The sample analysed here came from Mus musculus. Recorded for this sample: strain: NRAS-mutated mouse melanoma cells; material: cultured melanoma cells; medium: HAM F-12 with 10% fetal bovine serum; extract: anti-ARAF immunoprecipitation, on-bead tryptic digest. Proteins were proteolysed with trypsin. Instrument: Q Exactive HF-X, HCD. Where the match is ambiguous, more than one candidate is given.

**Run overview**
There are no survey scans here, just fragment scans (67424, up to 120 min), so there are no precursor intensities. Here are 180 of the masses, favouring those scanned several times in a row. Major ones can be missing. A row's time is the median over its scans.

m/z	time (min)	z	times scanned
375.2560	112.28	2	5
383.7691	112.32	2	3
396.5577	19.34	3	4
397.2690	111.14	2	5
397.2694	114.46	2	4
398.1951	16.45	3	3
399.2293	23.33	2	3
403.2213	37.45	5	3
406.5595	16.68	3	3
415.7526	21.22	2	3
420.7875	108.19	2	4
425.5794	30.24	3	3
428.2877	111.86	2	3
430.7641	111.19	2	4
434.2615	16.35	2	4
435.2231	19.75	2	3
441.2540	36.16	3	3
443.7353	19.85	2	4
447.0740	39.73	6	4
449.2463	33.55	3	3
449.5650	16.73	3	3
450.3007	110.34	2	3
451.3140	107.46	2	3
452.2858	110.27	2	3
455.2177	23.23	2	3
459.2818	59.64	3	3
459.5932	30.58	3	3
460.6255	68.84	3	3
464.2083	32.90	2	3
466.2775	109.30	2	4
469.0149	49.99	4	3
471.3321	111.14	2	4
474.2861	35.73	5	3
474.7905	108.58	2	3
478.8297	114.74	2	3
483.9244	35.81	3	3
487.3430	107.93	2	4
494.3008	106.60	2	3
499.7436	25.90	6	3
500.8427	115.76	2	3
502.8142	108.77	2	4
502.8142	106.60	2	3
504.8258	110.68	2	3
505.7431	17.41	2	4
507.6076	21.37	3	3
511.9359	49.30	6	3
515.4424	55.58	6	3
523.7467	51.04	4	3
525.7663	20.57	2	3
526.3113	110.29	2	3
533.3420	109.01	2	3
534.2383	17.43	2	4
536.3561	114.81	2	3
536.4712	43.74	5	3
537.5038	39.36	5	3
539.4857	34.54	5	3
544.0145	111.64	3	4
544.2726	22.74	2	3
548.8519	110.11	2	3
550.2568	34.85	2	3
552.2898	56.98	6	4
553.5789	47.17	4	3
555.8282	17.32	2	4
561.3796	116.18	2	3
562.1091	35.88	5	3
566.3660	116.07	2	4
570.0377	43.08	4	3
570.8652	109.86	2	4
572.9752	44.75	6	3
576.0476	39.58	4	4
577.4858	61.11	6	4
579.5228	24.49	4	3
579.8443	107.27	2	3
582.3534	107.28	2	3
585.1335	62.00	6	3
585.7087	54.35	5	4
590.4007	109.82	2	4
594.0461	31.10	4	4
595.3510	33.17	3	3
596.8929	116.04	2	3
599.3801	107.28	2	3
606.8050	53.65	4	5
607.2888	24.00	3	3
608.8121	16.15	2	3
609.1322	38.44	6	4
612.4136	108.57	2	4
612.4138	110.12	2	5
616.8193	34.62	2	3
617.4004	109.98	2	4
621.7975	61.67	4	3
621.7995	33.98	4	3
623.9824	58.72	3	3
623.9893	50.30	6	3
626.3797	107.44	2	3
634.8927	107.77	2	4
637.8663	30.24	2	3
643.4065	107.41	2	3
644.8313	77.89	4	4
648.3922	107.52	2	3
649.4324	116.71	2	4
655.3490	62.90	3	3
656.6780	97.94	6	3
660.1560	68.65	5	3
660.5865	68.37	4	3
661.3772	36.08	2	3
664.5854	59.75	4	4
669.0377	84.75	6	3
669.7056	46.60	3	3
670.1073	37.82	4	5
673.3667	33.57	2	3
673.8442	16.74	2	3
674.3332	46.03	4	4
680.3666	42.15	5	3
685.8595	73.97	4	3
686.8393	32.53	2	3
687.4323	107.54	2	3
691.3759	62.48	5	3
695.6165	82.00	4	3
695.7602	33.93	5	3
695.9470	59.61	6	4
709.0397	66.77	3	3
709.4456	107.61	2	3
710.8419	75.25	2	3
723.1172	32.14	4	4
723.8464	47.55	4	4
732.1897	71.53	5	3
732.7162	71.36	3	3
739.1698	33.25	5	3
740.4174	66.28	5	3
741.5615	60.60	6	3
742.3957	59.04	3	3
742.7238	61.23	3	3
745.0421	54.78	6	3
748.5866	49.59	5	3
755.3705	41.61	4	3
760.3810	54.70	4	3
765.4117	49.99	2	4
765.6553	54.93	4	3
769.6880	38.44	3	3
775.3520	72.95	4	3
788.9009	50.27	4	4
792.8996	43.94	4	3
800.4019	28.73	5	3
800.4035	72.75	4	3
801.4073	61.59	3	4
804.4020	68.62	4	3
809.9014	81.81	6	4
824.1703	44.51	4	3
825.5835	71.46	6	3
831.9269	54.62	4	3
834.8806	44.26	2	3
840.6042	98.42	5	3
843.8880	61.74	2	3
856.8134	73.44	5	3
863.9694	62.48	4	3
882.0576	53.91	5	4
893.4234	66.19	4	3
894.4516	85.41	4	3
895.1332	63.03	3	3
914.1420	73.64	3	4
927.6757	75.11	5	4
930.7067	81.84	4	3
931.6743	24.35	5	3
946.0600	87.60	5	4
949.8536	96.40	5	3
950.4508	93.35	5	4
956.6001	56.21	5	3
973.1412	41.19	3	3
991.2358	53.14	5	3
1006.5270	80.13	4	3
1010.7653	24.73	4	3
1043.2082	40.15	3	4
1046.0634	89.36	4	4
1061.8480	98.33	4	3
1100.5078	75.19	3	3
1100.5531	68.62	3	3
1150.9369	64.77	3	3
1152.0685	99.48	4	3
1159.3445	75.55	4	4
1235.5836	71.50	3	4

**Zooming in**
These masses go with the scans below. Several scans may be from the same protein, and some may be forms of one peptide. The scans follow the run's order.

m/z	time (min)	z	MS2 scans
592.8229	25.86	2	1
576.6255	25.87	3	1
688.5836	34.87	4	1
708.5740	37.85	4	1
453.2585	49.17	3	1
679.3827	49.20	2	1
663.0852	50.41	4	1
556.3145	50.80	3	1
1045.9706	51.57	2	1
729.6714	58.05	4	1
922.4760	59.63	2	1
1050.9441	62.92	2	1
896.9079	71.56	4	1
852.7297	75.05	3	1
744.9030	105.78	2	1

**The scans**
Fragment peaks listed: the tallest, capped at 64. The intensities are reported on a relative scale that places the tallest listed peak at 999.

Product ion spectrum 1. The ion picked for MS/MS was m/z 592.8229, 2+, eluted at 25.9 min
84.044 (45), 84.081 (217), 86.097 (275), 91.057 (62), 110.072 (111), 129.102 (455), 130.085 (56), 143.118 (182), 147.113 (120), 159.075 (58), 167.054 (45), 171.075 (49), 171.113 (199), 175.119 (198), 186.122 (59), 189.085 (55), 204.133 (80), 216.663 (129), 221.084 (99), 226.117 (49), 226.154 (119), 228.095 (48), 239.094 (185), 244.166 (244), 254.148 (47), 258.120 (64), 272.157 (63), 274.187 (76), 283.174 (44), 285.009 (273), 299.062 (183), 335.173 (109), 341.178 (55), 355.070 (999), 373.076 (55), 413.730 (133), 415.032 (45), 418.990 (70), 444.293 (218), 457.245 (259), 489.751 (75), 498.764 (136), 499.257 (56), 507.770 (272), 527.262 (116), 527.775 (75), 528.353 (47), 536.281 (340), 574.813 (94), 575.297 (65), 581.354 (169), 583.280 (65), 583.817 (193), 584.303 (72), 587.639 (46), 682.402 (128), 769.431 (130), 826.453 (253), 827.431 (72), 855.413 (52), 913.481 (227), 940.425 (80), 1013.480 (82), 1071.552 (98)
Likeliest peptide: LGTSGSTHGLVR
Estimated confidence: 99%
Other contenders: none in contention
Source protein: Trinucleotide repeat-containing gene 6C protein (Tnrc6c, Q3UHC0)
Peak labels: 86.097 (immonium L/I), 110.072 (immonium H), 143.118 (a2), 159.075 (int(GT)), 171.075 (int(TS-18)), 171.113 (b2), 175.119 (y1), 189.085 (int(TS)), 244.166 (a3), 254.148 (b3-18), 272.157 (b3), 274.187 (y2), 341.178 (b4-18), 413.730 (y8^2), 444.293 (y4), 457.245 (y9^2), 498.764 (y10-18^2), 499.257 (y10-17^2), 507.770 (y10^2), 536.281 (y11^2), 581.354 (y5), 583.817 (p-18^2), 584.303 (p-17^2), 682.402 (y6), 769.431 (y7), 826.453 (y8), 913.481 (y9), 1071.552 (y11)

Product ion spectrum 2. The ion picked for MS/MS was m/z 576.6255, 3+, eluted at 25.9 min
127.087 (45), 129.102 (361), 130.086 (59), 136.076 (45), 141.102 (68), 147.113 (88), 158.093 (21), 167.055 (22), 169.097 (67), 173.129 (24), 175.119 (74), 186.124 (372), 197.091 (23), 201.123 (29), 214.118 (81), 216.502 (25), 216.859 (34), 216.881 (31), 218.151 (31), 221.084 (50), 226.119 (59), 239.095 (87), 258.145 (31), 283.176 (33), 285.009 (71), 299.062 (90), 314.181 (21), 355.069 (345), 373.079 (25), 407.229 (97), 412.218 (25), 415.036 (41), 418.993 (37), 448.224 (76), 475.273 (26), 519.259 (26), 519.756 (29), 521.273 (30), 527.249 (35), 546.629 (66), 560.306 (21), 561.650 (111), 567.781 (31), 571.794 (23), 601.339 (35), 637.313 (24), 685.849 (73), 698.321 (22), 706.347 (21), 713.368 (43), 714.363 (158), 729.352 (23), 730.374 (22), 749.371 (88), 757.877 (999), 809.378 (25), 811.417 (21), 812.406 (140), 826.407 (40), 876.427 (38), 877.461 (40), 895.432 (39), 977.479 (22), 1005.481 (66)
Likeliest peptide: NVSGPMRQQEQQVAR
Estimated confidence: 99%
Other contenders: none in contention
Source protein: Trinucleotide repeat-containing gene 6C protein (Tnrc6c, Q3UHC0)
Peak labels: 158.093 (y1-17), 175.119 (y1), 186.124 (a2), 197.091 (b2-17), 214.118 (b2), 571.794 (y9^2), 601.339 (y5), 637.313 (y10^2), 685.849 (y11^2), 714.363 (y12^2), 730.374 (y6), 749.371 (y13-17^2), 757.877 (y13^2)

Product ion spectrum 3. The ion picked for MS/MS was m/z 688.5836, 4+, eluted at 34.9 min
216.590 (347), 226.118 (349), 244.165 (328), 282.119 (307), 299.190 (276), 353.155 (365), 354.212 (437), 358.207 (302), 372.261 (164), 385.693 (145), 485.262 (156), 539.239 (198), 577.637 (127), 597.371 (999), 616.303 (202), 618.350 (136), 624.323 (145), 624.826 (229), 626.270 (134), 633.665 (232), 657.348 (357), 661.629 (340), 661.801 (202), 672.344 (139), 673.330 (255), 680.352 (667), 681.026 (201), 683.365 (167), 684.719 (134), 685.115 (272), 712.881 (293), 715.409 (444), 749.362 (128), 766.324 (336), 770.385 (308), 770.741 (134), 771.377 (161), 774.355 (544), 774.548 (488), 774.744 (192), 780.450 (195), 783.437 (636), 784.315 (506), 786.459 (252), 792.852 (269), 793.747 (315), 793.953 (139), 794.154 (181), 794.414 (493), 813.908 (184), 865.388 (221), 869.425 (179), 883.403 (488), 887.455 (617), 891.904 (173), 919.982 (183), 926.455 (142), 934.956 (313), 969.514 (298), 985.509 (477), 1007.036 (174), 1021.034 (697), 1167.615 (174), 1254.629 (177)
Likeliest peptide: SGHAWSGTVNQEDKSPTWGEPQKPK
Estimated confidence: 99%
Other contenders: none in contention
Source protein: Trinucleotide repeat-containing gene 6C protein (Tnrc6c, Q3UHC0)
Peak labels: 244.165 (y2), 282.119 (b3), 299.190 (y5^2), 353.155 (b4), 354.212 (int(PQK)), 372.261 (y3), 485.262 (y8^2), 539.239 (b5), 597.371 (y5), 626.270 (b6), 683.365 (y12-17^2), 766.324 (b8-18), 783.437 (y7), 792.852 (b15^2), 813.908 (y14^2), 865.388 (b9-18), 869.425 (y15-17^2), 883.403 (b9), 891.904 (b17^2), 926.455 (y16-17^2), 934.956 (y16^2), 969.514 (y8), 1167.615 (y10), 1254.629 (y11)

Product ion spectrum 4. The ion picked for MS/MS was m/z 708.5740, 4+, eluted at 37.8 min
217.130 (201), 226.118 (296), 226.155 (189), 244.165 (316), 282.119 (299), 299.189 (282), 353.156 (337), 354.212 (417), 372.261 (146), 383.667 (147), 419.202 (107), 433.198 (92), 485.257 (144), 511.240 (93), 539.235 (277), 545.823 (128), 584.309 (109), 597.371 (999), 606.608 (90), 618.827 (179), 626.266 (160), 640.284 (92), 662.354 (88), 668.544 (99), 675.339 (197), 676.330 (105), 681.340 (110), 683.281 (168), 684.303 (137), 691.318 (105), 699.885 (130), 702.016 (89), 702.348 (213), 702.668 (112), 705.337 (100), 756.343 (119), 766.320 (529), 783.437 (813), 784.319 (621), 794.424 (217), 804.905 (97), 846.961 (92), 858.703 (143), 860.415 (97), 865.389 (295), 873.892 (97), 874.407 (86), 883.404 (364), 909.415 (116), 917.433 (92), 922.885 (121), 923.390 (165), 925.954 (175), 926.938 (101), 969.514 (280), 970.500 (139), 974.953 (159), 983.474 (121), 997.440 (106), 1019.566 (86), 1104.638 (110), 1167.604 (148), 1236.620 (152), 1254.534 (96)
Compared with scan 3, the neutral mass is about 79.96 Da heavier. Recurring here: that scan's y2, y3, y5, y5^2, y7, y8, y8^2 and y10. Moved by the same mass, divided by the ion's charge: scan 3's y16^2 to 974.953.
Likeliest peptide: SGHAWSGTVNQEDKS[+79.9663]PTWGEPQKPK
Estimated confidence: 98%
Other contenders: none in contention
Source protein: Trinucleotide repeat-containing gene 6C protein (Tnrc6c, Q3UHC0)
Peak labels: 226.118 (int(PQ)), 226.155 (y2-18), 244.165 (y2), 282.119 (b3), 299.189 (y5^2), 353.156 (b4), 354.212 (int(PQK)), 372.261 (y3), 383.667 (b8-18^2), 433.198 (b9-18^2), 485.257 (y8^2), 511.240 (a5), 539.235 (b5), 584.309 (y10^2), 597.371 (y5), 618.827 (y11-98^2), 626.266 (b6), 683.281 (b7), 766.320 (b8-18), 783.437 (y7), 804.905 (y14-98^2), 865.389 (b9-18), 883.404 (b9), 909.415 (y15-17^2), 922.885 (b17-18^2), 923.390 (b17-18^2 M+1), 925.954 (y16-98^2), 969.514 (y8), 974.953 (y16^2), 997.440 (b10), 1167.604 (y10), 1236.620 (y11-98), 1254.534 (b12)

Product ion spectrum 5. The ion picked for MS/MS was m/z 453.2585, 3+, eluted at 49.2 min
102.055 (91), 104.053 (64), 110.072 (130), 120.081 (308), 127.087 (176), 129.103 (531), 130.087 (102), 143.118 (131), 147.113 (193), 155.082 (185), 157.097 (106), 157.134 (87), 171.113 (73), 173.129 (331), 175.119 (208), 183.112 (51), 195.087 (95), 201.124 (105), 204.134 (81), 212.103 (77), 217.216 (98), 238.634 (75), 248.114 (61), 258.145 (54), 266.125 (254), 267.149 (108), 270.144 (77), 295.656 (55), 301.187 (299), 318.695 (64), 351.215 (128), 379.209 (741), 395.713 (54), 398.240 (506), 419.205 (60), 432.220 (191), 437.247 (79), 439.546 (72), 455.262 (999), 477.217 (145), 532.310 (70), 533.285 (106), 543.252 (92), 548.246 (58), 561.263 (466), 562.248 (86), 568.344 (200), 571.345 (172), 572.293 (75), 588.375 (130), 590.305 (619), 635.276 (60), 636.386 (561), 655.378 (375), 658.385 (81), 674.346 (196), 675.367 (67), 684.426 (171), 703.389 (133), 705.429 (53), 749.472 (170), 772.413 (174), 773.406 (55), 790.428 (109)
Likeliest peptide: HGAIPGGLSIGPPGK
Estimated confidence: 99%
Other contenders: none in contention
Source protein: Trinucleotide repeat-containing gene 6C protein (Tnrc6c, Q3UHC0)
Peak labels: 110.072 (immonium H), 127.087 (int(PG-28)), 129.103 (y1-18), 130.087 (y1-17), 143.118 (int(GL-28)), 147.113 (y1), 155.082 (int(PG)), 171.113 (int(GL)), 173.129 (int(LS-28)), 183.112 (int(LS-18)), 195.087 (b2), 201.124 (int(LS)), 204.134 (y2), 212.103 (int(PGG)), 238.634 (b5^2), 248.114 (b3-18), 258.145 (int(GLS)), 266.125 (b3), 267.149 (b6^2), 295.656 (b7^2), 301.187 (y3), 351.215 (a4), 379.209 (b4), 395.713 (b9^2), 398.240 (y4), 455.262 (y5), 533.285 (b6), 568.344 (y6), 572.293 (b7-18), 590.305 (b7), 655.378 (y7), 703.389 (b8), 772.413 (b9-18), 790.428 (b9)

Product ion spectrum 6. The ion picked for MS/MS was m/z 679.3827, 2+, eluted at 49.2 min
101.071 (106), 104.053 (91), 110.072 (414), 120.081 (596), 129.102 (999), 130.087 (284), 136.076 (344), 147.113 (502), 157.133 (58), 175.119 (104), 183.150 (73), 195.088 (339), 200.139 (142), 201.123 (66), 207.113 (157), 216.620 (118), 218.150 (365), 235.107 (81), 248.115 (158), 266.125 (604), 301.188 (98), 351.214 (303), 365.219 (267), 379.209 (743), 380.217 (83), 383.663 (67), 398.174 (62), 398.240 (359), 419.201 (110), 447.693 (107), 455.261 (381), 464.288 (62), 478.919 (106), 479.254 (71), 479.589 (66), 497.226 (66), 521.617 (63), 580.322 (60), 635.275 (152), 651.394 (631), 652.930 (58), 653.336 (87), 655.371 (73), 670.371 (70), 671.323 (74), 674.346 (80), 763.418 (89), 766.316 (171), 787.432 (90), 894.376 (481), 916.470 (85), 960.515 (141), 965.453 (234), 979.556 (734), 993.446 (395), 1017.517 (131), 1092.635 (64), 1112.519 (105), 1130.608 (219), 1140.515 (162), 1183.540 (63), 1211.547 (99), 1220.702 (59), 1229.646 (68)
Same neutral mass as scan 5, at another charge and at about the same time. The peaks in common include that scan's b2, b3, b4, y1, y3, y4 and y5.
Likeliest peptide: HGAIPGGLSIGPPGK
Estimated confidence: 99%
Other contenders: none in contention
Source protein: Trinucleotide repeat-containing gene 6C protein (Tnrc6c, Q3UHC0)
Peak labels: 110.072 (immonium H), 129.102 (y1-18), 130.087 (y1-17), 147.113 (y1), 195.088 (b2), 248.115 (b3-18), 266.125 (b3), 301.188 (y3), 351.214 (a4), 379.209 (b4), 398.240 (y4), 455.261 (y5), 979.556 (y11), 1092.635 (y12), 1220.702 (y14)
Further peaks fit a co-eluting peptide: RFDESMQVFAK, 2+, precursor 679.33. Ions: 218.150 (y2), 365.219 (y3), 419.201 (b3), 464.288 (y4), 635.275 (b5), 766.316 (b6), 894.376 (b7), 993.446 (b8), 1140.515 (b9), 1211.547 (b10)

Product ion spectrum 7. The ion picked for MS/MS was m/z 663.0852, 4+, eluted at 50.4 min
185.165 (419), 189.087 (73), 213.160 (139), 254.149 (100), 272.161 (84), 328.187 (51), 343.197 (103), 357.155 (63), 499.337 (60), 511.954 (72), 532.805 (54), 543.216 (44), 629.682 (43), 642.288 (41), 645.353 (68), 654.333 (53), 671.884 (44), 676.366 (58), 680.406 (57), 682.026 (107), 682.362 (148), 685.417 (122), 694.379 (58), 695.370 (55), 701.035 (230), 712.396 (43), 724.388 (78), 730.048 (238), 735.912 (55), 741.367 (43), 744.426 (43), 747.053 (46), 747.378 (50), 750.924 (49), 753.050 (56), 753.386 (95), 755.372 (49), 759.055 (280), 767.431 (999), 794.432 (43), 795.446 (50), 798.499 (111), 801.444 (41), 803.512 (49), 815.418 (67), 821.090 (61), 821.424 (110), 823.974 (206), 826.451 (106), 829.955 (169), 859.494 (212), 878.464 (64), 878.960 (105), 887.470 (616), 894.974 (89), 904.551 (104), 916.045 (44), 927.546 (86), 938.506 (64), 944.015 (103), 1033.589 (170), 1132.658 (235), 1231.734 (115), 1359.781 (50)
Likeliest peptide: STWSSGPASHTQASLSHELWKVPR
Estimated confidence: 99%
Other contenders: none in contention
Source protein: Trinucleotide repeat-containing gene 6C protein (Tnrc6c, Q3UHC0)
Peak labels: 189.087 (b2), 254.149 (int(ASL-18)), 272.161 (int(ASL)), 357.155 (b3-18), 499.337 (y4), 532.805 (y8^2), 676.366 (y11^2), 682.026 (y18^3), 682.362 (y18^3 M+1), 685.417 (y5), 701.035 (y19^3), 730.048 (y20^3), 759.055 (y21^3), 798.499 (y6), 821.090 (y22^3), 821.424 (y22^3 M+1), 826.451 (y14^2), 894.974 (y15^2), 927.546 (y7), 938.506 (y16^2)

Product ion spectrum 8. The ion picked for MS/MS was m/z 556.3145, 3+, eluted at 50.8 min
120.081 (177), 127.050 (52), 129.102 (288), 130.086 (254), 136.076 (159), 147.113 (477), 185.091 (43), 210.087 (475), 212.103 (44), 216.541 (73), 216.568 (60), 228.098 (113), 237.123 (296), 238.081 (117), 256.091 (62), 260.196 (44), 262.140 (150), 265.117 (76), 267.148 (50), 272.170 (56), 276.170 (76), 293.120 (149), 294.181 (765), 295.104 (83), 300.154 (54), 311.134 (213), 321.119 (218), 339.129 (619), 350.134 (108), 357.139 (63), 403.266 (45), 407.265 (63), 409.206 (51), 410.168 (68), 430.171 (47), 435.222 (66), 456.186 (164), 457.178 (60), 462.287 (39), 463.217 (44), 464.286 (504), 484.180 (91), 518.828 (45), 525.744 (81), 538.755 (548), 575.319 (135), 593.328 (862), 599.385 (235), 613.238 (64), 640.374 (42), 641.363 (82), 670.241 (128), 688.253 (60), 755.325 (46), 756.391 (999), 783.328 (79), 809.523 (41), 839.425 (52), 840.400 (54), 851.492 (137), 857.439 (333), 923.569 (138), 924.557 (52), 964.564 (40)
Likeliest peptide: QTGTGWIGGPLPVKQK
Estimated confidence: 90%
Other contenders: none in contention
Source protein: Trinucleotide repeat-containing gene 6C protein (Tnrc6c, Q3UHC0)
Peak labels: 129.102 (y1-18), 130.086 (y1-17), 147.113 (y1), 212.103 (b2-18), 403.266 (y3), 462.287 (y9^2), 518.828 (y10^2), 599.385 (y5), 640.374 (y12^2), 809.523 (y7), 840.400 (b9-18), 923.569 (y9)

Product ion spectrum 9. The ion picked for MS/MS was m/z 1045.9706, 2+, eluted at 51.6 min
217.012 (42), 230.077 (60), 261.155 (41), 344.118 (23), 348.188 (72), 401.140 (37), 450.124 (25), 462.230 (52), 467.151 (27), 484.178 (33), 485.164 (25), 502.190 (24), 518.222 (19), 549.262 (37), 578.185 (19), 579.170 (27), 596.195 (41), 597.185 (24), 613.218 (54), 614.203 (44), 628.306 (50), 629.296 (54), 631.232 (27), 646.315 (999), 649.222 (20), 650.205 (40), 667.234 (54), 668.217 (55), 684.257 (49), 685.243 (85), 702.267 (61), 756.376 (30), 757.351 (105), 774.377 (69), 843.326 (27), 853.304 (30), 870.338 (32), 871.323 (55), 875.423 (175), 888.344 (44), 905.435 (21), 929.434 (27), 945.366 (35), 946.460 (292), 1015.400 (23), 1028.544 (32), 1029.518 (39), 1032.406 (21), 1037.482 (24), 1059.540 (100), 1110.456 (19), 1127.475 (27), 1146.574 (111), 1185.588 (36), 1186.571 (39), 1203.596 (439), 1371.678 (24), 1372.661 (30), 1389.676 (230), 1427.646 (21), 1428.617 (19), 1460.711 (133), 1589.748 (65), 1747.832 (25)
Likeliest peptide: NDNGTEAWGSIATQPSNSGGK
Estimated confidence: 99%
Other contenders: none in contention
Source protein: Trinucleotide repeat-containing gene 6C protein (Tnrc6c, Q3UHC0)
Peak labels: 230.077 (b2), 261.155 (y3), 344.118 (b3), 348.188 (y4), 401.140 (b4), 462.230 (y5), 484.178 (b5-18), 485.164 (b5-17), 502.190 (b5), 549.262 (y6), 613.218 (b6-18), 614.203 (b6-17), 628.306 (y7-18), 629.296 (y7-17), 631.232 (b6), 646.315 (y7), 684.257 (b7-18), 685.243 (b7-17), 702.267 (b7), 757.351 (y8-17), 774.377 (y8), 870.338 (b8-18), 871.323 (b8-17), 875.423 (y9), 888.344 (b8), 929.434 (y10-17), 945.366 (b9), 946.460 (y10), 1032.406 (b10), 1059.540 (y11), 1127.475 (b11-18), 1146.574 (y12), 1185.588 (y13-18), 1186.571 (y13-17), 1203.596 (y13), 1371.678 (y14-18), 1372.661 (y14-17), 1389.676 (y14), 1428.617 (b14-17), 1460.711 (y15), 1589.748 (y16), 1747.832 (y18)

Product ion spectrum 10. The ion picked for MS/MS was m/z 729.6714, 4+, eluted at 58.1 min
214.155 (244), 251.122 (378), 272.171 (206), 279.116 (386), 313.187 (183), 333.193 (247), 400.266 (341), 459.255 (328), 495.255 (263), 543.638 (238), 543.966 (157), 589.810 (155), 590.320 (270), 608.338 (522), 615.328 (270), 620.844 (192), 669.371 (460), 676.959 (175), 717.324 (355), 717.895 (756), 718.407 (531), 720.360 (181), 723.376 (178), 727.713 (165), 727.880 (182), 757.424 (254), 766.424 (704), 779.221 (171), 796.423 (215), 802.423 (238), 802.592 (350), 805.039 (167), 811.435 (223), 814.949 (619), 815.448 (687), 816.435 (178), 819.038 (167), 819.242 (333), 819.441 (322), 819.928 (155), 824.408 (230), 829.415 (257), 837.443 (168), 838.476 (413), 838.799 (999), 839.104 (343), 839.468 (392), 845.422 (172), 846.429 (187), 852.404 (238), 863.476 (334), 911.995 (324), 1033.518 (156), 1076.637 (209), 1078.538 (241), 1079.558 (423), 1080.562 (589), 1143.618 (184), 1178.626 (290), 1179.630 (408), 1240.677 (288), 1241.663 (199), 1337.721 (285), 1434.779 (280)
Likeliest peptide: QLAQALLVKQPPPPPPPPHLSLHPSAGK
Estimated confidence: 90%
Other contenders: none in contention
Source protein: Trinucleotide repeat-containing gene 6C protein (Tnrc6c, Q3UHC0)
Peak labels: 214.155 (a2), 313.187 (b3), 459.255 (y5), 495.255 (b5-17), 543.638 (y16^3), 608.338 (y18^3), 620.844 (y12^2), 669.371 (y13^2), 717.895 (y14^2), 757.424 (y15-18^2), 766.424 (y15^2), 796.423 (y8), 814.949 (y16^2), 815.448 (y16^2 M+1), 863.476 (y17^2), 911.995 (y18^2), 1076.637 (b10-17), 1143.618 (y11), 1240.677 (y12), 1337.721 (y13), 1434.779 (y14)

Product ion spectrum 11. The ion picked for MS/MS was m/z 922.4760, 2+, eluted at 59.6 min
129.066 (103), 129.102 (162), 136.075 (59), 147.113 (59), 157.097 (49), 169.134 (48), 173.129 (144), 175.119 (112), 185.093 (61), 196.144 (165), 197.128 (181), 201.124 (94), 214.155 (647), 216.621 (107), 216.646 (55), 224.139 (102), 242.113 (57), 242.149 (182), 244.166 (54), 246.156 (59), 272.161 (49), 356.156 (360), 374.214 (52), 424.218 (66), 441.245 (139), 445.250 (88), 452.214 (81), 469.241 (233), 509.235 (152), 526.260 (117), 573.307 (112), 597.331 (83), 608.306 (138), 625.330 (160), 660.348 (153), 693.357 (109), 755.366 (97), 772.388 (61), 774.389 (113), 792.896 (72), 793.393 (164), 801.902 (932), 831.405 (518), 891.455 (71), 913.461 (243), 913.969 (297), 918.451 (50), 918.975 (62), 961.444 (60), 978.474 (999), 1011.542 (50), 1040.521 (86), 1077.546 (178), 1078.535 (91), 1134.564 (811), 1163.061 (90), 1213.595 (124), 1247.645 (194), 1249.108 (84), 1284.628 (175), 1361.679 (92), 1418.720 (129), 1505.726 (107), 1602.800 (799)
Likeliest peptide: QIPSGNLGVFGNSGAAQAR
Estimated confidence: 99%
Other contenders: none in contention
Source protein: Trinucleotide repeat-containing gene 6C protein (Tnrc6c, Q3UHC0)
Peak labels: 129.066 (int(GA)), 129.102 (int(GV-28)), 157.097 (int(GV)), 175.119 (y1), 185.093 (int(PS)), 214.155 (a2), 224.139 (b2-18), 242.113 (int(PSG)), 242.149 (b2), 246.156 (y2), 356.156 (int(PSGN)), 374.214 (y3), 445.250 (y4), 469.241 (int(PSGNL)), 526.260 (int(PSGNLG)), 573.307 (y6), 660.348 (y7), 693.357 (b7-17), 774.389 (y8), 792.896 (y17-18^2), 793.393 (y17-17^2), 801.902 (y17^2), 831.405 (y9), 913.461 (p-18^2), 913.969 (p-17^2), 961.444 (y10-17), 978.474 (y10), 1077.546 (y11), 1134.564 (y12), 1247.645 (y13), 1361.679 (y14), 1418.720 (y15), 1505.726 (y16), 1602.800 (y17)

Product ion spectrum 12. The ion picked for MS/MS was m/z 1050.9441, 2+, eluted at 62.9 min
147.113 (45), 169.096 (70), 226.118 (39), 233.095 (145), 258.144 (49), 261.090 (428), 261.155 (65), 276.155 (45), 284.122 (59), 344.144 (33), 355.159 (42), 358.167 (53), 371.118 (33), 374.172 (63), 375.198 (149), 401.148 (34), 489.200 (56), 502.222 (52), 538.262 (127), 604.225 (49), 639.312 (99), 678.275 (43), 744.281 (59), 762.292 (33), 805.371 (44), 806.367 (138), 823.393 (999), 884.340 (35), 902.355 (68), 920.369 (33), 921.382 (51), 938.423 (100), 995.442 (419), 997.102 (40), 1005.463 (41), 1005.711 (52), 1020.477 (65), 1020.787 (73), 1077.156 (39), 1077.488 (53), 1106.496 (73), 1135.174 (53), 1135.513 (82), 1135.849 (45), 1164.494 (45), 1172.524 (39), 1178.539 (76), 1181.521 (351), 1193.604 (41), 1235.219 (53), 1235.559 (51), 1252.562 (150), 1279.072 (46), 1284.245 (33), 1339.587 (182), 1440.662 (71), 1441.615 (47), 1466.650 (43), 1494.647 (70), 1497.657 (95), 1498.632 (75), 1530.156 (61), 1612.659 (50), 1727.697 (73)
Likeliest peptide: MEIDDGTSAWGDPSTYNNK
Estimated confidence: 99%
Other contenders: none in contention
Source protein: Trinucleotide repeat-containing gene 6C protein (Tnrc6c, Q3UHC0)
Peak labels: 147.113 (y1), 233.095 (a2), 261.090 (b2), 261.155 (y2), 344.144 (int(IDD)), 358.167 (y3-17), 374.172 (b3), 375.198 (y3), 489.200 (b4), 538.262 (y4), 604.225 (b5), 639.312 (y5), 744.281 (b7-18), 762.292 (b7), 805.371 (y7-18), 806.367 (y7-17), 823.393 (y7), 902.355 (b9-18), 920.369 (b9), 921.382 (y8-17), 938.423 (y8), 995.442 (y9), 1164.494 (y10-17), 1181.521 (y10), 1252.562 (y11), 1339.587 (y12), 1497.657 (y14), 1727.697 (y16)

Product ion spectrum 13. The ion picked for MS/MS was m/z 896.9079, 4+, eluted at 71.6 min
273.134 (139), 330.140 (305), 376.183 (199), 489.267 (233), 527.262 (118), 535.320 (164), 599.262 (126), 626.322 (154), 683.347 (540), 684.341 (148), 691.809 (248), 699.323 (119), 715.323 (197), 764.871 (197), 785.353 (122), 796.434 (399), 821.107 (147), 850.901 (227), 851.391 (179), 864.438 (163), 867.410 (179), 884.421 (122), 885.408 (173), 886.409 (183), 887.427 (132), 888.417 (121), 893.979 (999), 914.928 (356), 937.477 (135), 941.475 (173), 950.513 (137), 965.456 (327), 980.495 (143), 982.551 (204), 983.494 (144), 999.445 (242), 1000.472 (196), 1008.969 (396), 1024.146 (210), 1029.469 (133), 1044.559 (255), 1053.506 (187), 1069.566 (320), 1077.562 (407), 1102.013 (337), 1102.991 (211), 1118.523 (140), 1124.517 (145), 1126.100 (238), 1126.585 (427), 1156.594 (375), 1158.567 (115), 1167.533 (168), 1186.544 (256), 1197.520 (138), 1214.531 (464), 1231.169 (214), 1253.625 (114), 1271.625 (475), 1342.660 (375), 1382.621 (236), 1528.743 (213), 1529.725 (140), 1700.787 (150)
Likeliest peptide: SQNWGDGQRANPAWSTGAGDWADSSSVLGHLGDGK
Estimated confidence: 99%
Other contenders: none in contention
Source protein: Trinucleotide repeat-containing gene 6C protein (Tnrc6c, Q3UHC0)
Peak labels: 330.140 (b3), 376.183 (y4), 489.267 (y5), 599.262 (b11-17^2), 626.322 (y6), 683.347 (y7), 691.809 (b13^2), 764.871 (y15^2), 796.434 (y8), 850.901 (y17^2), 886.409 (y18^2), 914.928 (y19^2), 965.456 (y20^2), 1008.969 (y21^2), 1069.566 (y11), 1102.013 (y22^2), 1156.594 (y12), 1186.544 (a11), 1197.520 (b11-17), 1214.531 (b11), 1253.625 (y13-18), 1271.625 (y13), 1342.660 (y14), 1382.621 (b13), 1528.743 (y15), 1700.787 (y17)

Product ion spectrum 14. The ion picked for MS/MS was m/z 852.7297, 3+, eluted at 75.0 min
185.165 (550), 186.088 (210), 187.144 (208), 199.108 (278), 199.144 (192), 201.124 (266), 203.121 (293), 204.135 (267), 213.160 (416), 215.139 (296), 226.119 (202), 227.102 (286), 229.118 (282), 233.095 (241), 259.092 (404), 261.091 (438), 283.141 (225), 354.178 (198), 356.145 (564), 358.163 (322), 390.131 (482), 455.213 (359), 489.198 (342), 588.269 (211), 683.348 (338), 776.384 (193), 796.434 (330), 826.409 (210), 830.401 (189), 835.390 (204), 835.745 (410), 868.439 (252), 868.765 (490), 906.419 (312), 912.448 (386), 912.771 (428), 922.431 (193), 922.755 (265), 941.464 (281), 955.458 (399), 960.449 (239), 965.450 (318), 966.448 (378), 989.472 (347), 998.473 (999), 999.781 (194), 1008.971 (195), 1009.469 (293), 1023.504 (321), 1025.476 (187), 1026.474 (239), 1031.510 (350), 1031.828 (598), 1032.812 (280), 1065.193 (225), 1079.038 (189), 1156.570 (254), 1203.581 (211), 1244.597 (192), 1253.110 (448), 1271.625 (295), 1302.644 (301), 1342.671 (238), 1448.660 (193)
Relative to scan 13, the neutral mass is about 1028.44 Da lighter. Shared peaks include that scan's y7, y8, y13, y14, y20^2 and y21^2. Shifted by that mass: that scan's b13 to 354.178 (b4 here).
Likeliest peptide: ANPAWSTGAGDWADSSSVLGHLGDGK
Estimated confidence: 90%
Other contenders: none in contention
Source protein: Trinucleotide repeat-containing gene 6C protein (Tnrc6c, Q3UHC0)
Peak labels: 186.088 (b2), 204.135 (y2), 283.141 (b3), 354.178 (b4), 683.348 (y7), 796.434 (y8), 906.419 (y19-17^2), 965.450 (y20^2), 1008.971 (y21^2), 1009.469 (y21^2 M+1), 1271.625 (y13), 1342.671 (y14)

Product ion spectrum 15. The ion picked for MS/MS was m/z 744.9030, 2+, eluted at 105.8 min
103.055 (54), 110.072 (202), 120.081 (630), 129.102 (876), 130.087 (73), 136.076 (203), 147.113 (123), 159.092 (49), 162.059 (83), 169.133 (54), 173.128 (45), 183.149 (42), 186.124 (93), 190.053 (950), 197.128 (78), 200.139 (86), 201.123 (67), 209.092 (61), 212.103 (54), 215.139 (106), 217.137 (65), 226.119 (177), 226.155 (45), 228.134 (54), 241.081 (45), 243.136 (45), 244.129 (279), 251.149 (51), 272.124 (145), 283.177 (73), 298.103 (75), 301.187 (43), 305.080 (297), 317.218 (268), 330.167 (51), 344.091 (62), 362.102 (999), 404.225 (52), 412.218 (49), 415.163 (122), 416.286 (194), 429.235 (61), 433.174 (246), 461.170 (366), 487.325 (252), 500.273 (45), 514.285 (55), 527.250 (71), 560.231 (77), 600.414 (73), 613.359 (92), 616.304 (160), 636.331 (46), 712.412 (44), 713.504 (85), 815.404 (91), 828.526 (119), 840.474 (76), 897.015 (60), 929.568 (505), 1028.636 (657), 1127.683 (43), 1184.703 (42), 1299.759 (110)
Likeliest peptide: [+42.0106]-M[+15.9949]DGVVTDLIAVGLK
Estimated confidence: 99%
Other contenders: none in contention
Source protein: Polypyrimidine tract-binding protein 3 (Ptbp3, G3UXA6)
Peak labels: 129.102 (y1-18), 130.087 (y1-17), 147.113 (y1), 162.059 (a1), 173.128 (int(VT-28)), 190.053 (b1), 201.123 (int(VT)), 228.134 (int(AVG)), 241.081 (b2-64), 272.124 (int(DGV)), 298.103 (b3-64), 305.080 (b2), 317.218 (y3), 330.167 (int(TDL)), 344.091 (b3-18), 362.102 (b3), 416.286 (y4), 429.235 (int(VTDL)), 433.174 (a4), 461.170 (b4), 487.325 (y5), 560.231 (b5), 600.414 (y6), 828.526 (y8), 929.568 (y9), 1028.636 (y10), 1299.759 (y13)

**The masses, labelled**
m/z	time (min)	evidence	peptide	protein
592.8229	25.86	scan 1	LGTSGSTHGLVR	Tnrc6c
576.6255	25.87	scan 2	NVSGPMRQQEQQVAR	Tnrc6c
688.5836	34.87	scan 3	SGHAWSGTVNQEDKSPTWGEPQKPK	Tnrc6c
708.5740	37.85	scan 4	SGHAWSGTVNQEDKS[+79.9663]PTWGEPQKPK	Tnrc6c
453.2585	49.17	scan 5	HGAIPGGLSIGPPGK	Tnrc6c
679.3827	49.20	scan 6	HGAIPGGLSIGPPGK	Tnrc6c
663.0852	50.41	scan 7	STWSSGPASHTQASLSHELWKVPR	Tnrc6c
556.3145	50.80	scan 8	QTGTGWIGGPLPVKQK	Tnrc6c
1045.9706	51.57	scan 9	NDNGTEAWGSIATQPSNSGGK	Tnrc6c
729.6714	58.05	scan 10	QLAQALLVKQPPPPPPPPHLSLHPSAGK	Tnrc6c
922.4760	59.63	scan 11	QIPSGNLGVFGNSGAAQAR	Tnrc6c
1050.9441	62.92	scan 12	MEIDDGTSAWGDPSTYNNK	Tnrc6c
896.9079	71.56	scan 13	SQNWGDGQRANPAWSTGAGDWADSSSVLGHLGDGK	Tnrc6c
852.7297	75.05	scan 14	ANPAWSTGAGDWADSSSVLGHLGDGK	Tnrc6c
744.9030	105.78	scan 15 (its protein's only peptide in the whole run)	[+42.0106]-M[+15.9949]DGVVTDLIAVGLK	Ptbp3 (rests on one peptide)

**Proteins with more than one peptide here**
- Scans 1, 2, 3, 4, 5, 6, 7, 8, 9, 10, 11, 12, 13 and 14: 12 peptides of Trinucleotide repeat-containing gene 6C protein (Tnrc6c, Q3UHC0). These scans cover residues 472-492, 554-613, 687-702, 722-740, 1073-1091, 1176-1190, 1205-1232, 1323-1337, 1443-1466 and 1616-1627 of its 1690 residues.